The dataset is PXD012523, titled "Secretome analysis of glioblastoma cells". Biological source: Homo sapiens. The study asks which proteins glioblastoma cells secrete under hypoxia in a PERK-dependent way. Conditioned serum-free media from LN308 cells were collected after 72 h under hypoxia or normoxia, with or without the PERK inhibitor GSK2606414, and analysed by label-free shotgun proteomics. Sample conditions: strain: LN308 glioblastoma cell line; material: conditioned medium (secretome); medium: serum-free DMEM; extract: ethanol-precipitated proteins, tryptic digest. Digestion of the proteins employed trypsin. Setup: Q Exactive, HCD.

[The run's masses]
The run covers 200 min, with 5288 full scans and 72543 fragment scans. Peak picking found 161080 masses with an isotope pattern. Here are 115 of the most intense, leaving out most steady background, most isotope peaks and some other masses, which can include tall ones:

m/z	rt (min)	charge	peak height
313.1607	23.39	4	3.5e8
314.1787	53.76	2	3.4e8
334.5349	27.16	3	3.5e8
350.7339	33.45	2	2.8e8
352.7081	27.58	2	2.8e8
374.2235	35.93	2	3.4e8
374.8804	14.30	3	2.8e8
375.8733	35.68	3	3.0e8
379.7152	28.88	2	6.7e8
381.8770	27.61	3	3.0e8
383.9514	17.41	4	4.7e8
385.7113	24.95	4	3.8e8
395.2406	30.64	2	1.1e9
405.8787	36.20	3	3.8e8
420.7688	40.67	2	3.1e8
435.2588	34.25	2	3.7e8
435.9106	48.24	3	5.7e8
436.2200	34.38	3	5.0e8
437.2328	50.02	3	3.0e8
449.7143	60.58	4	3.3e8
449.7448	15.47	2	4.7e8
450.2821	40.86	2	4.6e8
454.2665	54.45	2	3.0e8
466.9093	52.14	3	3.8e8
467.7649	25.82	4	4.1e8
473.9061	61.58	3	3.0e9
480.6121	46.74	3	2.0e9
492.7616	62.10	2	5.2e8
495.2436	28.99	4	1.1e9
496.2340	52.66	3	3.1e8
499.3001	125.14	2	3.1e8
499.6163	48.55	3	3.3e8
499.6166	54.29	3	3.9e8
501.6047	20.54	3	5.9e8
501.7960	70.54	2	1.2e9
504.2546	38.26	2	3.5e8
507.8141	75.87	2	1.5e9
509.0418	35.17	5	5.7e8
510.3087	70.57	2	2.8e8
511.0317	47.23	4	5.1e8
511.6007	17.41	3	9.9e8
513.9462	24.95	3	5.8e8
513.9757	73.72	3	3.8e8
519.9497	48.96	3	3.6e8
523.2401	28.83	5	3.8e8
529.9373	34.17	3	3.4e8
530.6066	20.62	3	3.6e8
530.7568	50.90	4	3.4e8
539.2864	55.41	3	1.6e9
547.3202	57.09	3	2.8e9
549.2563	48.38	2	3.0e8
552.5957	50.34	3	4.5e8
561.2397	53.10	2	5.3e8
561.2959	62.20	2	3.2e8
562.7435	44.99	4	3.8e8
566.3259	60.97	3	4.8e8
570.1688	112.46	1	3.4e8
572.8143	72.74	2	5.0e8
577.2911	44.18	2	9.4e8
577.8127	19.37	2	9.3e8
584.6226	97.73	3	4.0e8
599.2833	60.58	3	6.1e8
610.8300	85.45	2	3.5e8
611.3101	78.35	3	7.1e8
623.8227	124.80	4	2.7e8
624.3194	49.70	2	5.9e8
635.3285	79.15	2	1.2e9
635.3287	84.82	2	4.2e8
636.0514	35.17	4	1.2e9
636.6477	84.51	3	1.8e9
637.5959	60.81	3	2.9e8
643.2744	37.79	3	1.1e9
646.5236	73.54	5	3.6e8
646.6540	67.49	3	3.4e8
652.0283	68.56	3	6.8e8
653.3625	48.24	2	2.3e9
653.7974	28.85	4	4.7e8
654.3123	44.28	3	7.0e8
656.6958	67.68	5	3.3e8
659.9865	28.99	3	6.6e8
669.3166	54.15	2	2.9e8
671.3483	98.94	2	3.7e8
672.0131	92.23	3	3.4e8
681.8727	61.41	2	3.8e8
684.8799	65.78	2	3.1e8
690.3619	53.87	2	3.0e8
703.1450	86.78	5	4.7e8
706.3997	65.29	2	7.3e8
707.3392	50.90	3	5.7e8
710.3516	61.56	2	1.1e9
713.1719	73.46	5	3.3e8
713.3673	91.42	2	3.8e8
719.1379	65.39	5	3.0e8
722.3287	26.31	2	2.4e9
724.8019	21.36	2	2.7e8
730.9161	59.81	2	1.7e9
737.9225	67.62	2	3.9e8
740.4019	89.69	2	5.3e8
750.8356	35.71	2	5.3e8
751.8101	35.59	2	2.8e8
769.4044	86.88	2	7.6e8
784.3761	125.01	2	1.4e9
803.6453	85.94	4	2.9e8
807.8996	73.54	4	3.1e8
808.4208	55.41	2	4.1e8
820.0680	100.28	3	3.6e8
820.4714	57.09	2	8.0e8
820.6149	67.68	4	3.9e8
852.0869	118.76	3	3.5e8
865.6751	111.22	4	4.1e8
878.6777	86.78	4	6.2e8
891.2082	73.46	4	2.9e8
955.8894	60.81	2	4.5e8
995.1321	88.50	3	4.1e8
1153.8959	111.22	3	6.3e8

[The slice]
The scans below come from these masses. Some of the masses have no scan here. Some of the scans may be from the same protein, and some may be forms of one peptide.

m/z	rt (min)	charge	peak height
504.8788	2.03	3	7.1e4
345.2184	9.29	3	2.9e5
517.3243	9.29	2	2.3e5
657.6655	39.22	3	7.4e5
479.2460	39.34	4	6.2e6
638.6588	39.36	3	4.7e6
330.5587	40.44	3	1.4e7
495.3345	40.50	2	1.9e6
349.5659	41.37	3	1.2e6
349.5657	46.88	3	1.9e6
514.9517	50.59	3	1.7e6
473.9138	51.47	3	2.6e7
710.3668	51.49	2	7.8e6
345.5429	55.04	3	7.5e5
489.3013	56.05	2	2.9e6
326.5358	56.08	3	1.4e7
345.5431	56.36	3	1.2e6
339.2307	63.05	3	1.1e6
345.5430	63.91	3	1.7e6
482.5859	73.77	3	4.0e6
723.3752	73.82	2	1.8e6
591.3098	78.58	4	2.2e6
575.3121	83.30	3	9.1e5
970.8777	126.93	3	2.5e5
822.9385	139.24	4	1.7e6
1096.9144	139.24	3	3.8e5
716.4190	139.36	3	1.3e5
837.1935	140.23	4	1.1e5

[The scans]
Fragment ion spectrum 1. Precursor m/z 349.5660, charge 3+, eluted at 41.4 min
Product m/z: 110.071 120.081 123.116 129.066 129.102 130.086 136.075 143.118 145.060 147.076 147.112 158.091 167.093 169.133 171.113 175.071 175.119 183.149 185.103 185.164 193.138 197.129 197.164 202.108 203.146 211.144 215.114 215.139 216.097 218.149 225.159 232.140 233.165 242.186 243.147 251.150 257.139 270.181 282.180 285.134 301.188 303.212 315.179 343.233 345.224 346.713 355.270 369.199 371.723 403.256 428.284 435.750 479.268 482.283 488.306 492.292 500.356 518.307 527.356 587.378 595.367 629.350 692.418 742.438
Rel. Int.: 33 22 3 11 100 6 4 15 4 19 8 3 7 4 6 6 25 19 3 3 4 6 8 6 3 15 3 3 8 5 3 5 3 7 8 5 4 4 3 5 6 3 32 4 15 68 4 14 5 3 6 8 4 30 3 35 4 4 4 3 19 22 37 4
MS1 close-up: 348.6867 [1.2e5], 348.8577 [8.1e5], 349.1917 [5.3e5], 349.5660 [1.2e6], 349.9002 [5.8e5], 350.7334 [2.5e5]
Rank 1: LKIPLIH[Carbamidomethyl]R (confidence 0.75)
Protein: Lysosomal acid glucosylceramidase (GBA1, P04062), if the peptide is right
Peak assignments:
  110.071 imm(H)
  158.091 y1-NH3
  169.133 b3-H2O²⁺
  175.119 y1
  185.103 y2²⁺
  218.149 b4-NH3²⁺
  225.159 b2-NH3
  242.186 b2
  346.713 y5²⁺
  355.270 b3
  369.199 y2
  403.256 y6²⁺
  482.283 y3
  518.307 int(PLIH[Carbamidomethyl])
  595.367 y4
  692.418 y5

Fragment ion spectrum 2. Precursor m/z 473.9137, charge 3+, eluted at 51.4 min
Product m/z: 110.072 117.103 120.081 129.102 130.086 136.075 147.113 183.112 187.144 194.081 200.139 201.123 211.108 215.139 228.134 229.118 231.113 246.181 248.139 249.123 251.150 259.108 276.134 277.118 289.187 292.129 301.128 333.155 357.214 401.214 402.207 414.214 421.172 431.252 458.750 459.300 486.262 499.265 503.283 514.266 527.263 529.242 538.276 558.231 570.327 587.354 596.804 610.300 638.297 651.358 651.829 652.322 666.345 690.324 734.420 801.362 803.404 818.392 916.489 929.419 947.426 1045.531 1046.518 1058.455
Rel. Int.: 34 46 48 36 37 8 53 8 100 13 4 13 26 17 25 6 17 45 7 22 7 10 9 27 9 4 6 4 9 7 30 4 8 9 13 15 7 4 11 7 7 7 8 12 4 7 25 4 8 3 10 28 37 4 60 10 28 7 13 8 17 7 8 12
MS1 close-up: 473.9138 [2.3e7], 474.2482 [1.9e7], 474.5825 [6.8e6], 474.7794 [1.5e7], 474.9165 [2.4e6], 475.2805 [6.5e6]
Rank 1: VQFELHYQEVK (confidence 0.99)
Protein: Inter-alpha-trypsin inhibitor heavy chain H2 (ITIH2, P19823)
Peak assignments:
  110.072 imm(H)
  120.081 imm(F)
  129.102 y1-H2O
  130.086 y1-NH3
  136.075 imm(Y)
  147.113 y1
  200.139 a2
  201.123 int(EV-CO)
  211.108 b2-NH3
  228.134 b2
  229.118 int(EV)
  246.181 y2
  248.139 int(QF-CO)
  249.123 int(FE-CO)
  251.150 int(LH)
  259.108 int(FE-H2O)
  276.134 int(QF)
  277.118 int(FE)
  292.129 int(YQ)
  301.128 int(HY)
  357.214 y3-H2O
  402.207 y6²⁺
  414.214 int(LHY)
  421.172 int(YQE)
  458.750 y7²⁺
  486.262 y4-NH3
  503.283 y4
  514.266 y8-H2O²⁺
  527.263 int(FELH)
  558.231 int(HYQE)
  596.804 y9²⁺
  651.829 y10-H2O²⁺
  652.322 y10-NH3²⁺
  666.345 y5
  803.404 y6
  916.489 y7

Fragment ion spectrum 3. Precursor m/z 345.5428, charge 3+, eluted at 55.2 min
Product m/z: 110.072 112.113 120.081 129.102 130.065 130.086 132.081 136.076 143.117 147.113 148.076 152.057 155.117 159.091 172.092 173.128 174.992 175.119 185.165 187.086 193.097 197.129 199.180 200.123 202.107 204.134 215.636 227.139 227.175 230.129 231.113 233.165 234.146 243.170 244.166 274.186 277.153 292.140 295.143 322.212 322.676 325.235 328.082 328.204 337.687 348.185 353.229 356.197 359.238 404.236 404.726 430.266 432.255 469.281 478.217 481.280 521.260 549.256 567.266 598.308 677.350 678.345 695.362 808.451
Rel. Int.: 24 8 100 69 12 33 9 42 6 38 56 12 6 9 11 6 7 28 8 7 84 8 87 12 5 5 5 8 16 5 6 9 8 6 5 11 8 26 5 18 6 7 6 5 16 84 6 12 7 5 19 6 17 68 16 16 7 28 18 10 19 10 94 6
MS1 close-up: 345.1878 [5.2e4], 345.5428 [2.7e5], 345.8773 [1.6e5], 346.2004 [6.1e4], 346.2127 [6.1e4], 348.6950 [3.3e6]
Rank 1: LLLPH[Carbamidomethyl]WAK (confidence 0.75)
Protein: Lysosomal acid glucosylceramidase (GBA1, P04062), if the peptide is right
Peak assignments:
  110.072 imm(H)
  129.102 y1-H2O
  130.086 y1-NH3
  147.113 y1
  159.091 imm(W)
  199.180 a2
  227.175 b2
  348.185 y5²⁺
  404.726 y6²⁺
  478.217 int(PH[Carbamidomethyl]W)
  549.256 int(PH[Carbamidomethyl]WA)
  598.308 y4
  695.362 y5
  808.451 y6

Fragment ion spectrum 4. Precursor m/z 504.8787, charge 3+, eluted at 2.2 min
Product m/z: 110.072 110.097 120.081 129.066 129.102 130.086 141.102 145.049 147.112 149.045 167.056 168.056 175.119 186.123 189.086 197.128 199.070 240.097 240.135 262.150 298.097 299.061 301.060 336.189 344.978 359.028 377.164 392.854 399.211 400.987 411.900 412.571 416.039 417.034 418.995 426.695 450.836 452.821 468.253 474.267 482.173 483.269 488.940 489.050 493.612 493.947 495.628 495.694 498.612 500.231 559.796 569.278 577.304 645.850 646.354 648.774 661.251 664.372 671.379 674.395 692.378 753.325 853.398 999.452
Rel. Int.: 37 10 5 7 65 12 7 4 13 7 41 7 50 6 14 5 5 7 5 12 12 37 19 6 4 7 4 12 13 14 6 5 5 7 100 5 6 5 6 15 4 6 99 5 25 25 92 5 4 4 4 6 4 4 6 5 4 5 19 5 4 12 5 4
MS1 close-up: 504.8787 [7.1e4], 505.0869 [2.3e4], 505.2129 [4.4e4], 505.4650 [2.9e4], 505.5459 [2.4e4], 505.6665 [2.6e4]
Rank 1: SEC[Carbamidomethyl]HFVGC[Carbamidomethyl]HHSR (confidence 0.99)
Protein: Ly6/PLAUR domain-containing protein 6B (LYPD6B, Q8NI32)
Peak assignments:
  110.072 imm(H)
  120.081 imm(F)
  175.119 y1
  189.086 a2
  199.070 b2-H2O
  262.150 y2
  377.164 y6²⁺
  399.211 y3
  426.695 y7²⁺
  500.231 y8²⁺
  648.774 y10²⁺
  661.251 b5
  753.325 y6
  999.452 y8

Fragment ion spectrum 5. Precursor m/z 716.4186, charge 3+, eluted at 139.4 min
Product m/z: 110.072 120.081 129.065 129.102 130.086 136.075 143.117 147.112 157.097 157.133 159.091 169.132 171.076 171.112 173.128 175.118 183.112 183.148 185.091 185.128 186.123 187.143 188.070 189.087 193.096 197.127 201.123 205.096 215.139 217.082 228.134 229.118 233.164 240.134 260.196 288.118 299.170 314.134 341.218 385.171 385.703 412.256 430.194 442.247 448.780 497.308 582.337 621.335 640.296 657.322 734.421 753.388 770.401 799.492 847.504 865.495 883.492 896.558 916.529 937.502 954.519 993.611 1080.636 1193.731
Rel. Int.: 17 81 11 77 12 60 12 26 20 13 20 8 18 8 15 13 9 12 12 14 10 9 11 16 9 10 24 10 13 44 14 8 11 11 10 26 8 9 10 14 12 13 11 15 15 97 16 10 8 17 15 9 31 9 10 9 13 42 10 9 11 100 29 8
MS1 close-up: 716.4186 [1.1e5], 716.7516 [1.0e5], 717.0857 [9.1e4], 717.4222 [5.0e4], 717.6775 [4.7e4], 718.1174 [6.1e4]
Rank 1: TDAAALNILALSPPAQNLLLK (confidence 0.99)
Protein: Lysosomal acid glucosylceramidase (GBA1, P04062)
Peak assignments:
  129.102 y1-H2O
  130.086 y1-NH3
  147.112 y1
  157.097 int(SP-CO)
  157.133 int(AL-CO)
  173.128 int(LS-CO)
  183.112 int(LS-H2O)
  185.091 int(SP)
  185.128 int(AL)
  187.143 y3²⁺
  189.087 a2
  201.123 int(LS)
  217.082 b2
  228.134 int(LN)
  260.196 y2
  288.118 b3
  299.170 int(ALN)
  341.218 int(LNI)
  412.256 int(ALNI)
  430.194 b5
  448.780 y8²⁺
  497.308 y9²⁺
  621.335 int(PPAQNL)
  640.296 b7-NH3
  657.322 b7
  753.388 b8-NH3
  770.401 b8
  799.492 y7
  865.495 b9-H2O
  883.492 b9
  896.558 y8
  937.502 b10-NH3
  954.519 b10
  993.611 y9
  1080.636 y10
  1193.731 y11

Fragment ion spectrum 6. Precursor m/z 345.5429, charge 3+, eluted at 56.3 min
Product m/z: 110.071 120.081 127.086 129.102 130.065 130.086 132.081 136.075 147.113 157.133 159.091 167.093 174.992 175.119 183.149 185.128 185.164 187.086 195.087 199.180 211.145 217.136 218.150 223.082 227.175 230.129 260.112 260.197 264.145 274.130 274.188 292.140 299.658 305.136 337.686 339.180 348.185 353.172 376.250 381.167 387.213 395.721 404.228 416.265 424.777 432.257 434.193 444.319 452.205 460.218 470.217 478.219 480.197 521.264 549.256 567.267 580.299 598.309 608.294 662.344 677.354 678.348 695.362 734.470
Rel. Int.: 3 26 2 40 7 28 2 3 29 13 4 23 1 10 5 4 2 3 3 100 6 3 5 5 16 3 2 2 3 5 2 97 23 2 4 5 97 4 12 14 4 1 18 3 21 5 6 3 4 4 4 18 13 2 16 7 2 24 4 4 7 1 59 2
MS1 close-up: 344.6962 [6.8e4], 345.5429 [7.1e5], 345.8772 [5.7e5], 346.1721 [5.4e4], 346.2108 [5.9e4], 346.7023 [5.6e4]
Rank 1: LLLPH[Carbamidomethyl]WAK (confidence 0.90)
Protein: Lysosomal acid glucosylceramidase (GBA1, P04062)
Peak assignments:
  110.071 imm(H)
  129.102 y1-H2O
  130.086 y1-NH3
  147.113 y1
  159.091 imm(W)
  183.149 int(LP-CO)
  199.180 a2
  211.145 int(LP)
  218.150 y2
  227.175 b2
  264.145 int(PH[Carbamidomethyl]-CO)
  292.140 int(PH[Carbamidomethyl])
  299.658 y4²⁺
  348.185 y5²⁺
  353.172 int(H[Carbamidomethyl]W-CO)
  381.167 int(H[Carbamidomethyl]W)
  404.228 y3
  452.205 int(H[Carbamidomethyl]WA)
  478.219 int(PH[Carbamidomethyl]W)
  549.256 int(PH[Carbamidomethyl]WA)
  580.299 y4-H2O
  598.309 y4
  695.362 y5

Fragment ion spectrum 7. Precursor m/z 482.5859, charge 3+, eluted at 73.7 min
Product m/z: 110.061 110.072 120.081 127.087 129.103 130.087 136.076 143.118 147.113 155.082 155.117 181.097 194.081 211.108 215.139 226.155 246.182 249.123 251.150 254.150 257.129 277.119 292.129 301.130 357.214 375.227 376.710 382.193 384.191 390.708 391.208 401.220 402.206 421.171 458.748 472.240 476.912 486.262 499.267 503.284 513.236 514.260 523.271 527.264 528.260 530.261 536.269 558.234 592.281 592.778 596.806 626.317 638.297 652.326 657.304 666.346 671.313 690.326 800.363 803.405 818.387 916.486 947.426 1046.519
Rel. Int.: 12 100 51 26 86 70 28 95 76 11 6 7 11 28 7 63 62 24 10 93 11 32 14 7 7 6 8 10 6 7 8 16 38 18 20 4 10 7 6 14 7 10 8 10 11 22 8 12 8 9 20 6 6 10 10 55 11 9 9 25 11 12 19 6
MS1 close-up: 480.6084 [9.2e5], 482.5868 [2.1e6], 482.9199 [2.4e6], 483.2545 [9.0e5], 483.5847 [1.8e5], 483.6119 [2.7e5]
Against scan 2, the neutral mass is about 26.02 Da heavier. The peaks in common include scan 2's y2, y4, y5, y6, y6²⁺, y7, y7²⁺ and y9²⁺. Shifted by that mass: scan 2's b2 to 254.150.
Rank 1: [Delta:H(2)C(2)]-VQFELHYQEVK (confidence 0.90)
Protein: Inter-alpha-trypsin inhibitor heavy chain H2 (ITIH2, P19823)
Peak assignments:
  110.072 imm(H)
  120.081 imm(F)
  129.103 y1-H2O
  130.087 y1-NH3
  136.076 imm(Y)
  147.113 y1
  226.155 a2
  246.182 y2
  249.123 int(FE-CO)
  251.150 int(LH)
  254.150 b2
  277.119 int(FE)
  292.129 int(YQ)
  301.130 int(HY)
  357.214 y3-H2O
  375.227 y3
  382.193 b6-NH3²⁺
  384.191 b3-NH3
  390.708 b6²⁺
  401.220 b3
  402.206 y6²⁺
  421.171 int(YQE)
  458.748 y7²⁺
  472.240 b7²⁺
  476.912 p-NH3³⁺
  503.284 y4
  513.236 b4-NH3
  514.260 y8-H2O²⁺
  523.271 y8²⁺
  527.264 b8-H2O²⁺
  530.261 b4
  536.269 b8²⁺
  558.234 int(HYQE)
  592.281 b9-NH3²⁺
  592.778 b9-NH3²⁺ isotope
  596.806 y9²⁺
  626.317 b5-NH3
  652.326 y10-NH3²⁺
  666.346 y5
  803.405 y6
  916.486 y7

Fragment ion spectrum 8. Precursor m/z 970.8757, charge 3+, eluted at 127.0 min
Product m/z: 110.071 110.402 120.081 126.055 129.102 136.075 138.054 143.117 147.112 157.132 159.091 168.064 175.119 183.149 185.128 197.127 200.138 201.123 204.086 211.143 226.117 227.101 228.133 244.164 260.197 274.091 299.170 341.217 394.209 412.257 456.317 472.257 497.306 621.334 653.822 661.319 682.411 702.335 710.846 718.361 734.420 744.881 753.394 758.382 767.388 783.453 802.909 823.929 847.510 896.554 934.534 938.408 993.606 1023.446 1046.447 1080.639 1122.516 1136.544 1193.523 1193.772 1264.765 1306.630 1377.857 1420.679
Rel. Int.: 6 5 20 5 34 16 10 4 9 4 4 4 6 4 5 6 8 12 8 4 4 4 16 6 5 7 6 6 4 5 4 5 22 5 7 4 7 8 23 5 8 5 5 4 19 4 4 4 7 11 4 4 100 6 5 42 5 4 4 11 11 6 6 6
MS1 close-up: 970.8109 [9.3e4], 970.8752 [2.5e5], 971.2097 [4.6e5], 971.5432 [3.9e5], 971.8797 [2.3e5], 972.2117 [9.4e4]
Compared with scan 5, the neutral mass is about 763.37 Da heavier. The peaks in common include that scan's y1, y2, y8, y9, y9²⁺ and y10. Shifted by that mass: that scan's b7 to 1420.679 (b15 here).
Rank 1: VKGFGGAM[Oxidation]TDAAALNILALSPPAQNLLLK (confidence 0.90)
Protein: Lysosomal acid glucosylceramidase (GBA1, P04062)
Peak assignments:
  120.081 imm(F)
  129.102 y1-H2O
  147.112 y1
  157.132 int(AL-CO)
  185.128 int(AL)
  200.138 int(LN-CO)
  201.123 int(LS)
  211.143 b2-NH3
  228.133 int(LN)
  260.197 y2
  299.170 int(ALN)
  341.217 int(LNI)
  394.209 int(PPAQ)
  412.257 int(ALNI)
  472.257 b5-NH3
  497.306 y9²⁺
  621.334 int(PPAQNL)
  653.822 b14²⁺
  702.335 b15-NH3²⁺
  710.846 b15²⁺
  758.382 b16-H2O²⁺
  767.388 b16²⁺
  823.929 b17²⁺
  896.554 y8
  993.606 y9
  1080.639 y10
  1122.516 b12
  1264.765 y12
  1306.630 b14
  1420.679 b15

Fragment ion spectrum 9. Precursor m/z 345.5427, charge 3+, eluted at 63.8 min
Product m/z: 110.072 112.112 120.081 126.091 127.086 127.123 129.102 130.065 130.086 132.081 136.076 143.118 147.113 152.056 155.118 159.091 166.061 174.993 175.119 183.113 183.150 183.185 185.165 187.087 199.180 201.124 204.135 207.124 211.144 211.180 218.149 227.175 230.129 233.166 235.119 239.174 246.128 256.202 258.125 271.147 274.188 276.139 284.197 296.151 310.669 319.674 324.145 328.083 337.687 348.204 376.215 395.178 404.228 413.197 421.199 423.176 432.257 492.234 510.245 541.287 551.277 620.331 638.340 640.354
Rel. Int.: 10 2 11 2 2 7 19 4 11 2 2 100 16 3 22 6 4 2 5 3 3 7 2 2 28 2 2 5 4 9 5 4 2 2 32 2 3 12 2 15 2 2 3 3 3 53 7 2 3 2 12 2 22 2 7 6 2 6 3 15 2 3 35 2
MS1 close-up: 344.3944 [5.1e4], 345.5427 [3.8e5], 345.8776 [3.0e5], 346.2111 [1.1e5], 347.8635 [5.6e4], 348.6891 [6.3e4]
The same precursor as scan 6, but 7 min later. A modification may sit on another residue here, which would move the fragments between the two sites. Recurring here: that scan's y1, y2 and y3.
Rank 1: [Carbamidomethyl]-LLLPHWAK (confidence 0.75)
Protein: Lysosomal acid glucosylceramidase (GBA1, P04062), if the peptide is right
Peak assignments:
  110.072 imm(H)
  129.102 y1-H2O
  130.086 y1-NH3
  143.118 a1
  147.113 y1
  159.091 imm(W)
  183.150 int(LP-CO)
  199.180 int(LL-CO)
  201.124 y2-NH3
  207.124 int(PH-CO)
  211.144 int(LP)
  218.149 y2
  227.175 int(LL)
  230.129 int(WA-CO)
  235.119 int(PH)
  256.202 a2
  258.125 int(WA)
  271.147 y4²⁺
  284.197 b2
  296.151 int(HW-CO)
  319.674 y5²⁺
  324.145 int(HW)
  348.204 int(LPH)
  376.215 y6²⁺
  404.228 y3
  421.199 int(PHW)
  492.234 int(PHWA)
  541.287 y4
  638.340 y5

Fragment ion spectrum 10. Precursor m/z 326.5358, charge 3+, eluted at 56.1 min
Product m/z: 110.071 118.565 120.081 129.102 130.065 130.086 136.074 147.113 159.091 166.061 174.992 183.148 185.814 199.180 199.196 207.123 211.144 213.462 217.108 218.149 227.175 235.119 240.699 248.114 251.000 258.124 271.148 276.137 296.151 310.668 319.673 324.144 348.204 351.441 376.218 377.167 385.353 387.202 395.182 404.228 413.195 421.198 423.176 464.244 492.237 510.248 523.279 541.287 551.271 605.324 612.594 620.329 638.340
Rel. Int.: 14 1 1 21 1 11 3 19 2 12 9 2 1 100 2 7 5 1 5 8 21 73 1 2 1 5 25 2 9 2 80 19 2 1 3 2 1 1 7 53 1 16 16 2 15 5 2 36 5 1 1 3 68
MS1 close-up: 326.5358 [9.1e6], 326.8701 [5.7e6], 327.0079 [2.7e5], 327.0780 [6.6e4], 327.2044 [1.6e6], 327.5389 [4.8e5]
Relative to scan 6, the neutral mass is about 57.02 Da lighter. The peaks in common include that scan's b2, y1, y2 and y3. Shifted by that mass, divided by the ion's charge: that scan's y4 to 541.287, y4²⁺ to 271.148, y5 to 638.340, y5²⁺ to 319.673.
Rank 1: LLLPHWAK (confidence 0.99)
Protein: Lysosomal acid glucosylceramidase (GBA1, P04062)
Peak assignments:
  110.071 imm(H)
  129.102 y1-H2O
  130.086 y1-NH3
  147.113 y1
  159.091 imm(W)
  183.148 int(LP-CO)
  199.180 a2
  207.123 int(PH-CO)
  211.144 int(LP)
  218.149 y2
  227.175 b2
  235.119 int(PH)
  258.124 int(WA)
  271.148 y4²⁺
  296.151 int(HW-CO)
  319.673 y5²⁺
  324.144 int(HW)
  348.204 int(LPH)
  376.218 y6²⁺
  387.202 y3-NH3
  395.182 int(HWA)
  404.228 y3
  421.198 int(PHW)
  492.237 int(PHWA)
  523.279 y4-H2O
  541.287 y4
  638.340 y5

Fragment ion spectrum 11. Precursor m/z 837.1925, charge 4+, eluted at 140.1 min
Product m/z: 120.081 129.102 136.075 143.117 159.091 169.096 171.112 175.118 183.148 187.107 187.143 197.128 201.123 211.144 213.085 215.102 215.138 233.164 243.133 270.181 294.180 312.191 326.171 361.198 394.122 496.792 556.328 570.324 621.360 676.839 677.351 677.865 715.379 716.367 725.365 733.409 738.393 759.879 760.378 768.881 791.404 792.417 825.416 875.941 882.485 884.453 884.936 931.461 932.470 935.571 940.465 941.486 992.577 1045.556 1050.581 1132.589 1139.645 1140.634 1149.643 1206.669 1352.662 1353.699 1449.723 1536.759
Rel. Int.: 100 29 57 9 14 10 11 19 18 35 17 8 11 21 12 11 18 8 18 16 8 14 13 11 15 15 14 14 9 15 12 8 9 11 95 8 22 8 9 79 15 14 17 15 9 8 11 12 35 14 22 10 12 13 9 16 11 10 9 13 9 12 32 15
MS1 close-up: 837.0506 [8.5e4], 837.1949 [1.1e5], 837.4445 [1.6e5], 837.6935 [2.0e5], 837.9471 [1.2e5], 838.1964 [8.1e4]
Rank 1: DVPLTIKDPAVGFLETISPGYSIH[Carbamidomethyl]TYLWR (confidence 0.90)
Protein: Lysosomal acid glucosylceramidase (GBA1, P04062)
Peak assignments:
  120.081 imm(F)
  136.075 imm(Y)
  143.117 int(AV-CO)
  159.091 imm(W)
  169.096 int(PA)
  171.112 int(AV)
  175.118 y1
  183.148 int(PL-CO)
  187.107 a2
  187.143 int(LT-CO)
  197.128 int(VP)
  201.123 int(IS)
  211.144 int(PL)
  213.085 int(DP)
  215.102 b2
  215.138 int(LT)
  243.133 int(LE)
  294.180 int(PLT-H2O)
  312.191 int(PLT)
  361.198 y2
  621.360 b6-H2O
  676.839 y10²⁺
  716.367 y11-H2O²⁺
  725.365 y11²⁺
  738.393 y5
  759.879 y12-H2O²⁺
  760.378 y12-H2O²⁺ isotope
  768.881 y12²⁺
  825.416 y13²⁺
  875.941 y14²⁺
  882.485 b8
  931.461 y15-H2O²⁺
  932.470 y6
  940.465 y15²⁺
  1045.556 y7
  1050.581 b10
  1132.589 y8
  1149.643 b11
  1206.669 b12
  1352.662 y10
  1449.723 y11
  1536.759 y12

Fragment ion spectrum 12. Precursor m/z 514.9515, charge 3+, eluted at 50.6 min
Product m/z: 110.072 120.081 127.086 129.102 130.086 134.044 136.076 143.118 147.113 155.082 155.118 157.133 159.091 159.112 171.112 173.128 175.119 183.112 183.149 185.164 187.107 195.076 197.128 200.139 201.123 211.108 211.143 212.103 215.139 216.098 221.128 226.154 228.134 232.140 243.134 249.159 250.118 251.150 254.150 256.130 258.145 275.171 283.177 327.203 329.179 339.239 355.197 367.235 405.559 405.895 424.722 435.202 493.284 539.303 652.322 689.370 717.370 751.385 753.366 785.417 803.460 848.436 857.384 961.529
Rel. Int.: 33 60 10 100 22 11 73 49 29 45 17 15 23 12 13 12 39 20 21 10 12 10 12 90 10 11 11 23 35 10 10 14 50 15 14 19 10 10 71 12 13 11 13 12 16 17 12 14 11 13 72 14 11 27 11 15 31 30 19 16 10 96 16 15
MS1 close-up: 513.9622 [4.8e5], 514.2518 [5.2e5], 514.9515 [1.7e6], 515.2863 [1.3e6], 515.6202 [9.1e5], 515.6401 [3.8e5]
Rank 1: NITPGVLPPDHAVGR (confidence 0.99)
Protein: N-acetyllactosaminide beta-1,6-N-acetylglucosaminyl-transferase (GCNT2, Q8N0V5)
Peak assignments:
  110.072 imm(H)
  175.119 y1
  200.139 a2
  211.108 b2-NH3
  228.134 b2
  232.140 y2
  254.150 int(PGV)
  256.130 int(TPG)
  329.179 b3
  355.197 int(TPGV)
  367.235 int(PGVL)
  405.559 y12³⁺
  405.895 y12³⁺ isotope
  424.722 y8²⁺
  539.303 y5
  751.385 y7
  848.436 y8
  961.529 y9

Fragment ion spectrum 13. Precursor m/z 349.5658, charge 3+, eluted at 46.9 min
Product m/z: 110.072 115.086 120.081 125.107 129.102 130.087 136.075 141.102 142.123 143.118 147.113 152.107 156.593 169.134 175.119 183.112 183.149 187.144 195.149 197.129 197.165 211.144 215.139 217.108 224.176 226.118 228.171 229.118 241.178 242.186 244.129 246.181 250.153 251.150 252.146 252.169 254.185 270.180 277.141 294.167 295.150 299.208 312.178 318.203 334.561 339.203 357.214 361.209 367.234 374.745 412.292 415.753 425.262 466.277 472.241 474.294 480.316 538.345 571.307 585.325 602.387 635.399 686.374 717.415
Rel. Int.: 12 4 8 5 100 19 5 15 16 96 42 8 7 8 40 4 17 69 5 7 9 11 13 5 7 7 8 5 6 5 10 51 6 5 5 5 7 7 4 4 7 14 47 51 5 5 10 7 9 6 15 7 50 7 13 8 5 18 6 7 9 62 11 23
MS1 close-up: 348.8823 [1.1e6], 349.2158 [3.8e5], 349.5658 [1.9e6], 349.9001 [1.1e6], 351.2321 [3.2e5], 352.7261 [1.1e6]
Rank 1: [Carbamidomethyl]-LKIPLIHR (confidence 0.60); LK[Carbamidomethyl]IPLIHR (confidence 0.15)
The peaks do not settle the modification site.
Protein: Lysosomal acid glucosylceramidase (GBA1, P04062), if the peptide is right
Peak assignments for the first candidate:
  110.072 imm(H)
  141.102 b2-H2O²⁺
  143.118 a1
  156.593 y2²⁺
  175.119 y1
  183.149 int(IP-CO)
  211.144 int(IP)
  242.186 int(KI)
  251.150 int(IH)
  294.167 y2-H2O
  295.150 y2-NH3
  299.208 b2
  312.178 y2
  318.203 y5²⁺
  374.745 y6²⁺
  412.292 b3
  425.262 y3
  538.345 y4
  635.399 y5

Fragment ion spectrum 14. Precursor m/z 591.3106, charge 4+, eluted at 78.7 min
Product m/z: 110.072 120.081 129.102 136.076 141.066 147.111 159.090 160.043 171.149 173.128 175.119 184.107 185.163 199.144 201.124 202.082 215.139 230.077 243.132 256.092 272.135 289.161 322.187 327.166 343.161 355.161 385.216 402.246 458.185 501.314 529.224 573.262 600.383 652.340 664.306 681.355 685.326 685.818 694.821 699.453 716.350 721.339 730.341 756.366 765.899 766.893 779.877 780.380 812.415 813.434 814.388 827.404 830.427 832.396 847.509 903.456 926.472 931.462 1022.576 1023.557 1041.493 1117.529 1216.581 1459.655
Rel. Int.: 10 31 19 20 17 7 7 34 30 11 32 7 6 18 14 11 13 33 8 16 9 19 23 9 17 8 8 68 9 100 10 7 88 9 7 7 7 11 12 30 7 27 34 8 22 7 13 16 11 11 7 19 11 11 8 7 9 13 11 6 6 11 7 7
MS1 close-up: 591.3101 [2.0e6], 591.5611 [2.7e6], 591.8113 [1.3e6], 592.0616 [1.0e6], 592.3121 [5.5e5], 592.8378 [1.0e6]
Rank 1: no reliable match

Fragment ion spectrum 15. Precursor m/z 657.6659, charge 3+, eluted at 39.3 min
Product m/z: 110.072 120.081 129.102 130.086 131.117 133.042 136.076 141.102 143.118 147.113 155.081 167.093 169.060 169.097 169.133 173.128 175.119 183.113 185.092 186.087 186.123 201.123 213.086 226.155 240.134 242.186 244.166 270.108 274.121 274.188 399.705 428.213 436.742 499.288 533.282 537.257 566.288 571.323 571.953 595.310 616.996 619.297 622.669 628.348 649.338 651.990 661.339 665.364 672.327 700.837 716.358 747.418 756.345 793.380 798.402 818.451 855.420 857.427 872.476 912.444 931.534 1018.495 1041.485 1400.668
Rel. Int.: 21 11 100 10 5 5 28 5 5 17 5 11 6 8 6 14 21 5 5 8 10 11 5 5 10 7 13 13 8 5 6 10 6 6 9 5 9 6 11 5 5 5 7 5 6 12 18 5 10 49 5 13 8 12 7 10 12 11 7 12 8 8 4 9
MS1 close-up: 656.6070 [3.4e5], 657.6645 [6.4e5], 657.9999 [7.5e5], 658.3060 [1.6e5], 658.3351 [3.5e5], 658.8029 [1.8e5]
Rank 1: GSLKGQPGDIYH[Carbamidomethyl]QTWAR (confidence 0.75)
Protein: Lysosomal acid glucosylceramidase (GBA1, P04062), if the peptide is right
Peak assignments:
  110.072 imm(H)
  136.076 imm(Y)
  175.119 y1
  240.134 b3-H2O
  270.108 int(PGD)
  428.213 y6²⁺
  533.282 y4
  566.288 y8²⁺
  571.323 b6
  571.953 y14³⁺
  651.990 p-NH3³⁺
  661.339 y5
  700.837 y11²⁺
  793.380 y13²⁺
  855.420 y6
  857.427 y14²⁺
  1400.668 y11

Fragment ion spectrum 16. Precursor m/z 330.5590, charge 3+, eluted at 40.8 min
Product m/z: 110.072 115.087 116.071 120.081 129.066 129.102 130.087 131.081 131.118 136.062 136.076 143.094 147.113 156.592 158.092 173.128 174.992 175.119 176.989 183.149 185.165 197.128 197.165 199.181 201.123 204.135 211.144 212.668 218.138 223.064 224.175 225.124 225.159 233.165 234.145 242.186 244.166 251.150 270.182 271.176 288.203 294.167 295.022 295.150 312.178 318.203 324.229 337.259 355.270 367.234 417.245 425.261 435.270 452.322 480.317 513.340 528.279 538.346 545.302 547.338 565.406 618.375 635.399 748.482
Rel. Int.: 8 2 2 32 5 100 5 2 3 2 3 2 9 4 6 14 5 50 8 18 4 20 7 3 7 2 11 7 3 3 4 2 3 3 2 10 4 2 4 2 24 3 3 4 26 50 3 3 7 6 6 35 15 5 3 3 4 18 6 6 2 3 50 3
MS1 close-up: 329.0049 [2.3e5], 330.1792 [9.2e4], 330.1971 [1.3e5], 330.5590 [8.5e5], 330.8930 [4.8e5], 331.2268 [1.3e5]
Rank 1: LKIPLIHR (confidence 0.98)
Protein: Lysosomal acid glucosylceramidase (GBA1, P04062)
Peak assignments:
  110.072 imm(H)
  156.592 y2²⁺
  158.092 y1-NH3
  175.119 y1
  183.149 int(IP-CO)
  211.144 int(IP)
  224.175 b2-H2O
  225.159 b2-NH3
  242.186 b2
  251.150 int(IH)
  294.167 y2-H2O
  295.150 y2-NH3
  312.178 y2
  318.203 y5²⁺
  324.229 int(IPL)
  337.259 b3-H2O
  355.270 b3
  425.261 y3
  452.322 b4
  538.346 y4
  565.406 b5
  618.375 y5-NH3
  635.399 y5
  748.482 y6

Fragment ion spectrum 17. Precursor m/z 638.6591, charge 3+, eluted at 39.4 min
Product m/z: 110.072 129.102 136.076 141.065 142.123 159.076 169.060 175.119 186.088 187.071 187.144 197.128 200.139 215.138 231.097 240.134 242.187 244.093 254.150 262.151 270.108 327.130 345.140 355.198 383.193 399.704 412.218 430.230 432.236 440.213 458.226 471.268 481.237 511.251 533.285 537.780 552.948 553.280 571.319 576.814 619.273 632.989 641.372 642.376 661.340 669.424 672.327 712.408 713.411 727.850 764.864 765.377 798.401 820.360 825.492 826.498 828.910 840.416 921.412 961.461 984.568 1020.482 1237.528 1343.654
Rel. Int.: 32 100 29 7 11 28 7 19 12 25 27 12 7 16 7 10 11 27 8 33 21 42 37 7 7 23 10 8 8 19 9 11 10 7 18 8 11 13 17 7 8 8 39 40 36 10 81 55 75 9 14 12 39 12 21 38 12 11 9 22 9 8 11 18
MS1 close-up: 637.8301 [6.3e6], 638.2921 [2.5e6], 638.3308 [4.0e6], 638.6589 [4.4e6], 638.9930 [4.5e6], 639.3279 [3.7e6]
Rank 1: GSLKGQPGDIYHQTWAR (confidence 0.99)
Protein: Lysosomal acid glucosylceramidase (GBA1, P04062)
Peak assignments:
  110.072 imm(H)
  136.076 imm(Y)
  175.119 y1
  240.134 b3-H2O
  270.108 int(PGD)
  383.193 int(PGDI)
  399.704 y6²⁺
  432.236 y3
  481.237 y7²⁺
  533.285 y4
  537.780 y8²⁺
  552.948 y14³⁺
  553.280 y14³⁺ isotope
  571.319 b6
  632.989 p-NH3³⁺
  661.340 y5
  672.327 y11²⁺
  727.850 y12-NH3²⁺
  764.864 y13²⁺
  798.401 y6
  828.910 y14²⁺
  840.416 b9
  961.461 y7
  1343.654 y11

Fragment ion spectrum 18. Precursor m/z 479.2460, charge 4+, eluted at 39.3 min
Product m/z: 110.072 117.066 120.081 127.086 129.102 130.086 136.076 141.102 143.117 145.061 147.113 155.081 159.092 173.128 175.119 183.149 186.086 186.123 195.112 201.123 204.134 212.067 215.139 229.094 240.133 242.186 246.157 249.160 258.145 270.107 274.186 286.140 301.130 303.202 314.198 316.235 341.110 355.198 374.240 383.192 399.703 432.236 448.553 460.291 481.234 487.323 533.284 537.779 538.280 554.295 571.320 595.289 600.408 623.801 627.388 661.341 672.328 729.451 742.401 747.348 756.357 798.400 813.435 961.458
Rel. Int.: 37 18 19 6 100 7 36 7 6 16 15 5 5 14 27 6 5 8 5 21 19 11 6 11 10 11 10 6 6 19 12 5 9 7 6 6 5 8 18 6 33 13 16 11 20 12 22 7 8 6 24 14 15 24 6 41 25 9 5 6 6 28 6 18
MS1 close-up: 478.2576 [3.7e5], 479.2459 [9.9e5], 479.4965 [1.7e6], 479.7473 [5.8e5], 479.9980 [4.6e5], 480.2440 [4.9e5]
Same neutral mass as scan 17, at another charge and at about the same time. The peaks in common include that scan's y4, y5, y6, y6²⁺, y7, y7²⁺, y8²⁺ and y11²⁺.
Rank 1: GSLKGQPGDIYHQTWAR (confidence 0.99)
Protein: Lysosomal acid glucosylceramidase (GBA1, P04062)
Peak assignments:
  110.072 imm(H)
  117.066 a2
  127.086 int(PG-CO)
  136.076 imm(Y)
  145.061 b2
  155.081 int(PG)
  159.092 imm(W)
  173.128 int(SL-CO)
  175.119 y1
  186.086 int(GQ)
  186.123 int(KG)
  201.123 int(SL)
  240.133 b3-H2O
  242.186 int(LK)
  246.157 y2
  258.145 b3
  270.107 int(PGD)
  286.140 int(GDI)
  301.130 int(YH)
  383.192 int(PGDI)
  399.703 y6²⁺
  432.236 y3
  448.553 y11³⁺
  481.234 y7²⁺
  533.284 y4
  537.779 y8²⁺
  538.280 y8²⁺ isotope
  554.295 b6-NH3
  571.320 b6
  595.289 y9²⁺
  623.801 y10²⁺
  661.341 y5
  672.328 y11²⁺
  756.357 y13-NH3²⁺
  798.400 y6
  961.458 y7
Another precursor seems to contribute: NNELIAVGK (2+), giving y1 147.113, y2 204.134, b2 229.094, y3 303.202, y4 374.240, y5 487.323, y6 600.408, y7 729.451

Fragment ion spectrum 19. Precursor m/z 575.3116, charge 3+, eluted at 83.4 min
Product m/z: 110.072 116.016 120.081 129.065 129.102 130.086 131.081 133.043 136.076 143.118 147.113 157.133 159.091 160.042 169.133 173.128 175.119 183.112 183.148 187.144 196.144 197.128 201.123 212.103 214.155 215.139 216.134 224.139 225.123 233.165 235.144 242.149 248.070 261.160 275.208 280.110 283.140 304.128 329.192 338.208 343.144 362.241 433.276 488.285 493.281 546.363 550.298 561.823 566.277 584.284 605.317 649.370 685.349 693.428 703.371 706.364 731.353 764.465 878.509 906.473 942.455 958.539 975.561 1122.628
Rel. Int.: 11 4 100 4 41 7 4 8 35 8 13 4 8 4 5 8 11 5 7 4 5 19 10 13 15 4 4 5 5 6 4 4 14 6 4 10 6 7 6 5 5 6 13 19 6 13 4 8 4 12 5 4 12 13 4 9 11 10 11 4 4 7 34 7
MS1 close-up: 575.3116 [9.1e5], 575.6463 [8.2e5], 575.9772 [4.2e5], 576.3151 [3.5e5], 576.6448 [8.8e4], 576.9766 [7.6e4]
Rank 1: QLLSC[Carbamidomethyl]FPNAFLASKK (confidence 0.99)
Protein: N-acetyllactosaminide beta-1,6-N-acetylglucosaminyl-transferase (GCNT2, Q8N0V5)
Peak assignments:
  120.081 imm(F)
  129.102 y1-H2O
  130.086 y1-NH3
  133.043 imm(C(cam))
  147.113 y1
  173.128 int(LS-CO)
  183.112 int(LS-H2O)
  201.123 int(LS)
  212.103 int(PN)
  214.155 a2
  216.134 int(SK)
  224.139 b2-H2O
  225.123 b2-NH3
  233.165 int(FL-CO)
  242.149 b2
  248.070 int(SC[Carbamidomethyl])
  261.160 int(FL)
  275.208 y2
  283.140 int(PNA)
  338.208 b3-NH3
  362.241 y3
  433.276 y4
  488.285 y9²⁺
  546.363 y5
  561.823 y10²⁺
  584.284 b5-H2O
  685.349 y12²⁺
  693.428 y6
  731.353 b6-H2O
  764.465 y7
  878.509 y8
  942.455 b8-H2O
  958.539 y9-NH3
  975.561 y9
  1122.628 y10

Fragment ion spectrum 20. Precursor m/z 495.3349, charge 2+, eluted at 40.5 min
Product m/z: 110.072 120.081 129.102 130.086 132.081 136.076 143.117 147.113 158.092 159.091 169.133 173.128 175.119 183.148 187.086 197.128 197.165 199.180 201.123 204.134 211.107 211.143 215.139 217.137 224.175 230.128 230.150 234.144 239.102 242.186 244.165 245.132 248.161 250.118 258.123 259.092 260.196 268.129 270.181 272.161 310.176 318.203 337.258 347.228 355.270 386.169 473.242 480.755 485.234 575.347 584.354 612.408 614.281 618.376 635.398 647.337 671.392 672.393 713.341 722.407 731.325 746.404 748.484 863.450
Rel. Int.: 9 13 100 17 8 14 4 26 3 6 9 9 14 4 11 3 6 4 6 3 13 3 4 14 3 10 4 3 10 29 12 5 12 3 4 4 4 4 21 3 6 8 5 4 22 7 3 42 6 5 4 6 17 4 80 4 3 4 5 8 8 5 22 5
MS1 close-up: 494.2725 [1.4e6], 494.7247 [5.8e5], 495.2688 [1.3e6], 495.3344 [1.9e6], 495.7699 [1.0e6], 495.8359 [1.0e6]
The same neutral mass as scan 16, in a different charge state and at about the same time. Recurring here: scan 16's b2, b3, y1, y5, y5²⁺ and y6.
Rank 1: LKIPLIHR (confidence 0.90)
Protein: Lysosomal acid glucosylceramidase (GBA1, P04062)
Peak assignments:
  110.072 imm(H)
  158.092 y1-NH3
  175.119 y1
  224.175 b2-H2O
  242.186 b2
  318.203 y5²⁺
  337.258 b3-H2O
  355.270 b3
  618.376 y5-NH3
  635.398 y5
  748.484 y6

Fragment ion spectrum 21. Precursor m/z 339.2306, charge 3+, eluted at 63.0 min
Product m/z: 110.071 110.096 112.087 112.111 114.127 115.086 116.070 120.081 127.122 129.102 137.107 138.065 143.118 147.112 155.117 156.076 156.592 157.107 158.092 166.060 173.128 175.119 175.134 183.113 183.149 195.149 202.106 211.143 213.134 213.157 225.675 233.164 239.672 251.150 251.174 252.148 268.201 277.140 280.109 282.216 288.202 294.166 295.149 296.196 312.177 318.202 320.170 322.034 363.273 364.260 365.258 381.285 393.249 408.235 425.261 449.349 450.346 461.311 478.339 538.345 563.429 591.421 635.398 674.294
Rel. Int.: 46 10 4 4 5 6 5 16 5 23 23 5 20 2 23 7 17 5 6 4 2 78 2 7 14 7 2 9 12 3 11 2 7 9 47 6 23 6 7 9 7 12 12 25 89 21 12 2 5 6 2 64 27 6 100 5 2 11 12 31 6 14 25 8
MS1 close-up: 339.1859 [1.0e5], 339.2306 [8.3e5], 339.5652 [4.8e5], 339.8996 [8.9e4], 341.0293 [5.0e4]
Compared with scan 20, the neutral mass is about 26.01 Da heavier. The peaks in common include scan 20's y1, y5 and y5²⁺. Moved by the same mass: scan 20's b2 to 268.201, b3 to 381.285.
Rank 1: [Delta:H(2)C(2)]-LKIPLIHR (confidence 0.85)
Protein: Lysosomal acid glucosylceramidase (GBA1, P04062)
Peak assignments:
  110.071 imm(H)
  112.087 imm(R-NH3)
  112.111 a1
  156.592 y2²⁺
  157.107 y1-H2O
  158.092 y1-NH3
  175.119 y1
  183.149 int(IP-CO)
  211.143 int(IP)
  213.134 y3²⁺
  239.672 b4²⁺
  251.150 int(IH)
  251.174 b2-NH3
  268.201 b2
  294.166 y2-H2O
  295.149 y2-NH3
  312.177 y2
  318.202 y5²⁺
  363.273 b3-H2O
  364.260 b3-NH3
  381.285 b3
  408.235 y3-NH3
  425.261 y3
  450.346 a4
  461.311 b4-NH3
  478.339 b4
  538.345 y4
  563.429 a5
  591.421 b5
  635.398 y5

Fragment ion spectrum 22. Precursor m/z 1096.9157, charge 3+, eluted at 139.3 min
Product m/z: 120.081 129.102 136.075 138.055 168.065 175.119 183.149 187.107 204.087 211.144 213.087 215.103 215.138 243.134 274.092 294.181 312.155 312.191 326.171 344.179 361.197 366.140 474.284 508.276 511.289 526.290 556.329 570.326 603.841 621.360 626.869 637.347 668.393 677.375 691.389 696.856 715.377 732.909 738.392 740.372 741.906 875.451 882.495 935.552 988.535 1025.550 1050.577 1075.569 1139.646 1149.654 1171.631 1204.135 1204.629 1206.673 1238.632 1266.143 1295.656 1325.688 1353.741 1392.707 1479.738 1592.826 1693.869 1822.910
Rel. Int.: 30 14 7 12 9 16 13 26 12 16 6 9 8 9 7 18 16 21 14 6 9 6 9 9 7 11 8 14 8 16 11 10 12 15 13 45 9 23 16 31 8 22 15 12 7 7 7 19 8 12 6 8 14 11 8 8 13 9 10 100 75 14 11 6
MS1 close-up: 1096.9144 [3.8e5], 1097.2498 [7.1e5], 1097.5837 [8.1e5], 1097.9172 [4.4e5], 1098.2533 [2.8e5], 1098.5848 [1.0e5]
Compared with scan 11, this peptide measures about 57.02 Da lighter. The peaks in common include scan 11's b2, b8, b10, b11, b12, y1, y2 and y5. Moved by the same mass: that scan's y6 to 875.451, y7 to 988.535, y8 to 1075.569, y10 to 1295.656, y11 to 1392.707.
Rank 1: DVPLTIKDPAVGFLETISPGYSIHTYLWR (confidence 0.99)
Protein: Lysosomal acid glucosylceramidase (GBA1, P04062)
Peak assignments:
  120.081 imm(F)
  136.075 imm(Y)
  175.119 y1
  183.149 int(PL-CO)
  187.107 a2
  211.144 int(PL)
  213.087 int(DP)
  215.103 b2
  215.138 int(LT)
  243.134 int(LE)
  294.181 int(PLT-H2O)
  312.155 b3
  312.191 int(PLT)
  326.171 int(LET-H2O)
  344.179 int(LET)
  361.197 y2
  474.284 y3
  508.276 b5-H2O
  526.290 b5
  603.841 b12²⁺
  621.360 b6-H2O
  637.347 y4
  668.393 int(PLTIKD)
  677.375 b13²⁺
  696.856 y11²⁺
  738.392 y5
  740.372 y12²⁺
  875.451 y6
  882.495 b8
  988.535 y7
  1025.550 y27³⁺
  1050.577 b10
  1075.569 y8
  1149.654 b11
  1204.135 y21²⁺
  1204.629 y21²⁺ isotope
  1206.673 b12
  1238.632 y9
  1295.656 y10
  1325.688 y23²⁺
  1353.741 b13
  1392.707 y11
  1479.738 y12
  1592.826 y13
  1693.869 y14
  1822.910 y15

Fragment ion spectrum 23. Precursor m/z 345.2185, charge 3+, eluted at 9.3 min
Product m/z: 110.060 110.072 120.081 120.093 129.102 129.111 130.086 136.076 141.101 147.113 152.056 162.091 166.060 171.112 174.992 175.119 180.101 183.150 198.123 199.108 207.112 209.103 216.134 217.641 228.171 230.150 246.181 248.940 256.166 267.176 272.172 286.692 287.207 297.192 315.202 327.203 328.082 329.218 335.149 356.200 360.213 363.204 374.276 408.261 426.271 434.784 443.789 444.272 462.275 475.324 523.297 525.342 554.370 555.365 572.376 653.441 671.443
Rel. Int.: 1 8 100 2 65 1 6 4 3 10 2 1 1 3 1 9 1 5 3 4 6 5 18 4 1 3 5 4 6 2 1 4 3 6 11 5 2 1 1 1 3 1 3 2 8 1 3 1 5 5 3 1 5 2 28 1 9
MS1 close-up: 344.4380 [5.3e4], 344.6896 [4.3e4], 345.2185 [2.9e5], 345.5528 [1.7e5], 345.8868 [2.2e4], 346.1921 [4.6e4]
Rank 1: FSKVPTKVK (confidence 0.99)
Protein: ATPase GET3 (GET3, O43681)
Peak assignments:
  120.081 imm(F)
  129.102 y1-H2O
  130.086 y1-NH3
  147.113 y1
  171.112 int(PT-CO)
  198.123 int(SK-H2O)
  199.108 int(PT)
  207.112 a2
  216.134 int(SK)
  228.171 y2-H2O
  230.150 int(TK)
  246.181 y2
  286.692 y5²⁺
  297.192 int(SKV-H2O)
  315.202 int(SKV)
  327.203 int(PTK)
  329.218 int(TKV)
  363.204 b3
  374.276 y3
  426.271 int(KVPT)
  434.784 y8-H2O²⁺
  443.789 y8²⁺
  444.272 b8²⁺
  462.275 b4
  475.324 y4
  554.370 y5-H2O
  572.376 y5
  653.441 y6-H2O
  671.443 y6

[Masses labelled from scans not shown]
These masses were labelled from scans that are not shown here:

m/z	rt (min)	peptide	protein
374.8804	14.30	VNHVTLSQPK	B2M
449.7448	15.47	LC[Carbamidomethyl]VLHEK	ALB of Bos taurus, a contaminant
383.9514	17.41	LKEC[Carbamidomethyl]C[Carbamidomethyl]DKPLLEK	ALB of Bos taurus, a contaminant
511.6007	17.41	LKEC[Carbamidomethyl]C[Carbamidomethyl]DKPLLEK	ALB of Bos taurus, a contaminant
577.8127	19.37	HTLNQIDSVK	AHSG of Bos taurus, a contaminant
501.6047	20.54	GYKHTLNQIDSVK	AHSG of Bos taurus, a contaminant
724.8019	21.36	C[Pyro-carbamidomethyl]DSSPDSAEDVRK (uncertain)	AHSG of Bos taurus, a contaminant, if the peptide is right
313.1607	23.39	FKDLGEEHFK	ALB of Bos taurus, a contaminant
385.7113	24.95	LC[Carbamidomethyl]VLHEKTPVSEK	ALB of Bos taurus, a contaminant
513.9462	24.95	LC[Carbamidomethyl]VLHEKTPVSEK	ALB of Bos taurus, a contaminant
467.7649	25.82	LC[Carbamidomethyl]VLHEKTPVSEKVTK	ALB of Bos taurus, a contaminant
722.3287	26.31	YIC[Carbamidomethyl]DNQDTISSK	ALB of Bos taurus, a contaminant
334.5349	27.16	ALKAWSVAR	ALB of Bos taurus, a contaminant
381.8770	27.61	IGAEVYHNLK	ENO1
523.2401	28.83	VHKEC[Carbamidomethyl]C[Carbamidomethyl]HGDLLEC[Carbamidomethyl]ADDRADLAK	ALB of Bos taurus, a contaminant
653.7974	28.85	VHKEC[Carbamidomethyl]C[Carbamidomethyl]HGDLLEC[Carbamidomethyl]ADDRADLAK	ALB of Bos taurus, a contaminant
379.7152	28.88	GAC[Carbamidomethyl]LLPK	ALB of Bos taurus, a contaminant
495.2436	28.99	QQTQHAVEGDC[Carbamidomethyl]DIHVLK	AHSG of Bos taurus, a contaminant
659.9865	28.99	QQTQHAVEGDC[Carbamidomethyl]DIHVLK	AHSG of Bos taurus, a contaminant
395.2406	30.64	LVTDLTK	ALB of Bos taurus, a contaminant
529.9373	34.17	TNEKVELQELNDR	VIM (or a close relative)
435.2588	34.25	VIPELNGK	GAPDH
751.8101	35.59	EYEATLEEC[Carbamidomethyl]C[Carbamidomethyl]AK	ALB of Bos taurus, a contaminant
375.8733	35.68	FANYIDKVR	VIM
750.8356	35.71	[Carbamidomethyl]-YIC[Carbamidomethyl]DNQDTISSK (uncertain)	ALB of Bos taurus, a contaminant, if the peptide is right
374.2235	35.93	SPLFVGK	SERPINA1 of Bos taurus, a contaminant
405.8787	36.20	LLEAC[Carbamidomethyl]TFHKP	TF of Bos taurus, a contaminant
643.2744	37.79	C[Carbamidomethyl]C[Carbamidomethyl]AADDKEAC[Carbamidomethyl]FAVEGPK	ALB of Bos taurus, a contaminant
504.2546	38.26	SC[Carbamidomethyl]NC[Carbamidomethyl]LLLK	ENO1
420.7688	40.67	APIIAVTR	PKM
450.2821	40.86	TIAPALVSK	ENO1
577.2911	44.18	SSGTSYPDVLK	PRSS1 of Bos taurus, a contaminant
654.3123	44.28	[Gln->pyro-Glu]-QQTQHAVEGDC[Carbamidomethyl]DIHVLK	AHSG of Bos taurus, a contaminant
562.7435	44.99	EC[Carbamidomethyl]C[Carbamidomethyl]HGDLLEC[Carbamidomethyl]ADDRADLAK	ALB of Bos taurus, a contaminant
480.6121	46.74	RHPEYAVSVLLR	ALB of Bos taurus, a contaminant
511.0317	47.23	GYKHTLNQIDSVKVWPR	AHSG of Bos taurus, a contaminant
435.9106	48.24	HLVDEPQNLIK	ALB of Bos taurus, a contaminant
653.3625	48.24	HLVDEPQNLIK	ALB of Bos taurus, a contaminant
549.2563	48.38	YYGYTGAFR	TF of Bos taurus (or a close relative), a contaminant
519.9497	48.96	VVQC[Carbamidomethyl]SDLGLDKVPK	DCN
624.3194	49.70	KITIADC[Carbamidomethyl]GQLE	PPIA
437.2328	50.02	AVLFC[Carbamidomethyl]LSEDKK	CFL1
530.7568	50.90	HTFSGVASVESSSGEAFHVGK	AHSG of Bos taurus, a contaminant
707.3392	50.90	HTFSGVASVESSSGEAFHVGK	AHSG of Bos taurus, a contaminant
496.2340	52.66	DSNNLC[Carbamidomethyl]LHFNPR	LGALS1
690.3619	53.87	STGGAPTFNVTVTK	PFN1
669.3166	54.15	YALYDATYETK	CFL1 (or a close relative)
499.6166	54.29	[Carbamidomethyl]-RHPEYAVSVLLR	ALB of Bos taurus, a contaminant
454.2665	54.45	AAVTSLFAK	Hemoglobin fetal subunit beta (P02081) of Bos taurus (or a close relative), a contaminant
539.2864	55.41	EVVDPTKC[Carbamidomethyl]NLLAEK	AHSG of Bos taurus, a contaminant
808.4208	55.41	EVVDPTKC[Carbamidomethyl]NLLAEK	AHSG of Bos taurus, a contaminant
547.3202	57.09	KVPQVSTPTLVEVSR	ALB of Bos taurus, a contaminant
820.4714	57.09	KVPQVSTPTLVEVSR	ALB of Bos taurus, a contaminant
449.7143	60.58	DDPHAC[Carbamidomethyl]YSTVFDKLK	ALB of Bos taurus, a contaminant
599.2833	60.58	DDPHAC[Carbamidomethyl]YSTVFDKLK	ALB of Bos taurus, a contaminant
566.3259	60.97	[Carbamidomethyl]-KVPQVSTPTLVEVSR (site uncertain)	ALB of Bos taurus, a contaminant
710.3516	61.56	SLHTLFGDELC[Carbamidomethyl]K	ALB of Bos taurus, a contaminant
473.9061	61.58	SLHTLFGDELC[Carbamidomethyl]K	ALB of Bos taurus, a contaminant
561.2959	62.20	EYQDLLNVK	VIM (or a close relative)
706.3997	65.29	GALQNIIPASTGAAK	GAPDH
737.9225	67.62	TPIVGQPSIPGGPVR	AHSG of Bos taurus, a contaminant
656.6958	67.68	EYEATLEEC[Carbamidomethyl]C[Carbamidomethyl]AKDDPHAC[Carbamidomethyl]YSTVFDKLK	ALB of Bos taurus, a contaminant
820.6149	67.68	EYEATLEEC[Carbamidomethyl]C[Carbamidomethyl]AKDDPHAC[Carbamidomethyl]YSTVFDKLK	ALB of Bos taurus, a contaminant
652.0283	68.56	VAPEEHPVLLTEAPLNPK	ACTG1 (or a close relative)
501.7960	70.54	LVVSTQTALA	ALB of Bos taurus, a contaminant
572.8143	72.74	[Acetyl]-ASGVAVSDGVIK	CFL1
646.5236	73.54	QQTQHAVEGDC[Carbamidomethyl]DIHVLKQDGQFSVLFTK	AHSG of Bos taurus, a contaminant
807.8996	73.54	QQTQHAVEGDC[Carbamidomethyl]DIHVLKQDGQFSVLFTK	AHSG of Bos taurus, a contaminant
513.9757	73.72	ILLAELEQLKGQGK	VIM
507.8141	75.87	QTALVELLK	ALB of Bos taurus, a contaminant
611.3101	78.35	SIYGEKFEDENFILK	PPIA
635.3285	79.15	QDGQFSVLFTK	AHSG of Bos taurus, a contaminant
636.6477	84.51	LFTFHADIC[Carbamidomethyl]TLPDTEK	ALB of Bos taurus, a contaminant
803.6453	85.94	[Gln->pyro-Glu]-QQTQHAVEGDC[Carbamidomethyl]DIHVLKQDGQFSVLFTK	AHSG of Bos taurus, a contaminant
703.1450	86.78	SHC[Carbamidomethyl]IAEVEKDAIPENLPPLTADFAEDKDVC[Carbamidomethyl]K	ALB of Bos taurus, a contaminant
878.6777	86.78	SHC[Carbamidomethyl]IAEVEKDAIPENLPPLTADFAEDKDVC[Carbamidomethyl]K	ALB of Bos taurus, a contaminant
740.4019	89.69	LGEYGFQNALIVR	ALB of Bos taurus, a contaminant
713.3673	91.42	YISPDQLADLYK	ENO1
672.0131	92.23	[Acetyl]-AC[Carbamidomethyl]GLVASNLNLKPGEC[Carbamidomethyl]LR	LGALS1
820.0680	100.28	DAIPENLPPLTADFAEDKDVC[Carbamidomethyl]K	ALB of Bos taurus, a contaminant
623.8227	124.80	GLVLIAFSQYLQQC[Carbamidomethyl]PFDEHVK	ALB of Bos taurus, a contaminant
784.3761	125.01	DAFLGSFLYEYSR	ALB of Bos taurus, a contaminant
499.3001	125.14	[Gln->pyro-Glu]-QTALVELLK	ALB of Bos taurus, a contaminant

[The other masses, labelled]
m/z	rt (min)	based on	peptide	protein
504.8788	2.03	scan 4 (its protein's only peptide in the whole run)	SEC[Carbamidomethyl]HFVGC[Carbamidomethyl]HHSR	LYPD6B (rests on one peptide)
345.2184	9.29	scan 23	FSKVPTKVK	GET3
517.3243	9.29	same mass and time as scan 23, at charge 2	FSKVPTKVK	GET3
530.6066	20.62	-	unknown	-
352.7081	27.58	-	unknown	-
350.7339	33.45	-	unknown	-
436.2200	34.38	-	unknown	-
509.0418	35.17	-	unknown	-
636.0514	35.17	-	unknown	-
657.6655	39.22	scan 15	GSLKGQPGDIYH[Carbamidomethyl]QTWAR (uncertain)	GBA1, if the peptide is right
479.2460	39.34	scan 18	GSLKGQPGDIYHQTWAR	GBA1
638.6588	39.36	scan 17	GSLKGQPGDIYHQTWAR	GBA1
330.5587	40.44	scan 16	LKIPLIHR	GBA1
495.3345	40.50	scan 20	LKIPLIHR	GBA1
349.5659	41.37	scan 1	LKIPLIH[Carbamidomethyl]R (uncertain)	GBA1, if the peptide is right
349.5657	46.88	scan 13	[Carbamidomethyl]-LKIPLIHR (uncertain)	GBA1, if the peptide is right
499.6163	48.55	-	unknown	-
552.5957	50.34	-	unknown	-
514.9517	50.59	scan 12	NITPGVLPPDHAVGR	GCNT2
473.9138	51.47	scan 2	VQFELHYQEVK	ITIH2
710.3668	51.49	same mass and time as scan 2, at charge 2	VQFELHYQEVK	ITIH2
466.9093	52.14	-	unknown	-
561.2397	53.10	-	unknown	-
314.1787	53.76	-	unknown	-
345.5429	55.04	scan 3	LLLPH[Carbamidomethyl]WAK (uncertain)	GBA1, if the peptide is right
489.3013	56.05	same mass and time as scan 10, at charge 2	LLLPHWAK	GBA1
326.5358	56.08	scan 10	LLLPHWAK	GBA1
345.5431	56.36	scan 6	LLLPH[Carbamidomethyl]WAK	GBA1
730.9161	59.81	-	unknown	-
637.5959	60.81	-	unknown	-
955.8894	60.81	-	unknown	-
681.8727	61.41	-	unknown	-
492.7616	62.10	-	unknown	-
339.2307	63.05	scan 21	[Delta:H(2)C(2)]-LKIPLIHR	GBA1
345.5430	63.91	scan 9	[Carbamidomethyl]-LLLPHWAK (uncertain)	GBA1, if the peptide is right
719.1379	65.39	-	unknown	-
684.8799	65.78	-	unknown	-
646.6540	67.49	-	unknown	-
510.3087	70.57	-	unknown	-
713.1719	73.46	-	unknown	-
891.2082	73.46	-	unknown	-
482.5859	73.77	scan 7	[Delta:H(2)C(2)]-VQFELHYQEVK	ITIH2
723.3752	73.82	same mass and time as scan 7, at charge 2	[Delta:H(2)C(2)]-VQFELHYQEVK	ITIH2
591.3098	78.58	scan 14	unknown	-
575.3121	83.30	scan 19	QLLSC[Carbamidomethyl]FPNAFLASKK	GCNT2
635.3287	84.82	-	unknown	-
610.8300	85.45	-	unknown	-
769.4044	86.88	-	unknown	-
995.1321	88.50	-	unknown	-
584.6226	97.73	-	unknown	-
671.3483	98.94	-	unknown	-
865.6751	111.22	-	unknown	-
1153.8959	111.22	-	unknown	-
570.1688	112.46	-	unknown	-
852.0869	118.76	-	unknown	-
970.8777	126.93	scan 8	VKGFGGAM[Oxidation]TDAAALNILALSPPAQNLLLK	GBA1
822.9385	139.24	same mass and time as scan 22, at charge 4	DVPLTIKDPAVGFLETISPGYSIHTYLWR	GBA1
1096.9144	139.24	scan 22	DVPLTIKDPAVGFLETISPGYSIHTYLWR	GBA1
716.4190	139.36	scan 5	TDAAALNILALSPPAQNLLLK	GBA1
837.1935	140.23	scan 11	DVPLTIKDPAVGFLETISPGYSIH[Carbamidomethyl]TYLWR	GBA1

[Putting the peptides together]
- Scans 5, 6, 8, 10, 11, 16, 17, 18, 20, 21 and 22: 6 peptides of Lysosomal acid glucosylceramidase (GBA1, P04062). These scans cover residues 117-145, 195-202, 234-250, 325-332 and 506-534 of its 536 residues. Scans 1, 3, 9, 13 and 15 may belong here too.
- Scans 12 and 19: 2 peptides of N-acetyllactosaminide beta-1,6-N-acetylglucosaminyl-transferase (GCNT2, Q8N0V5). These scans cover residues 142-156 and 214-228 of its 402 residues.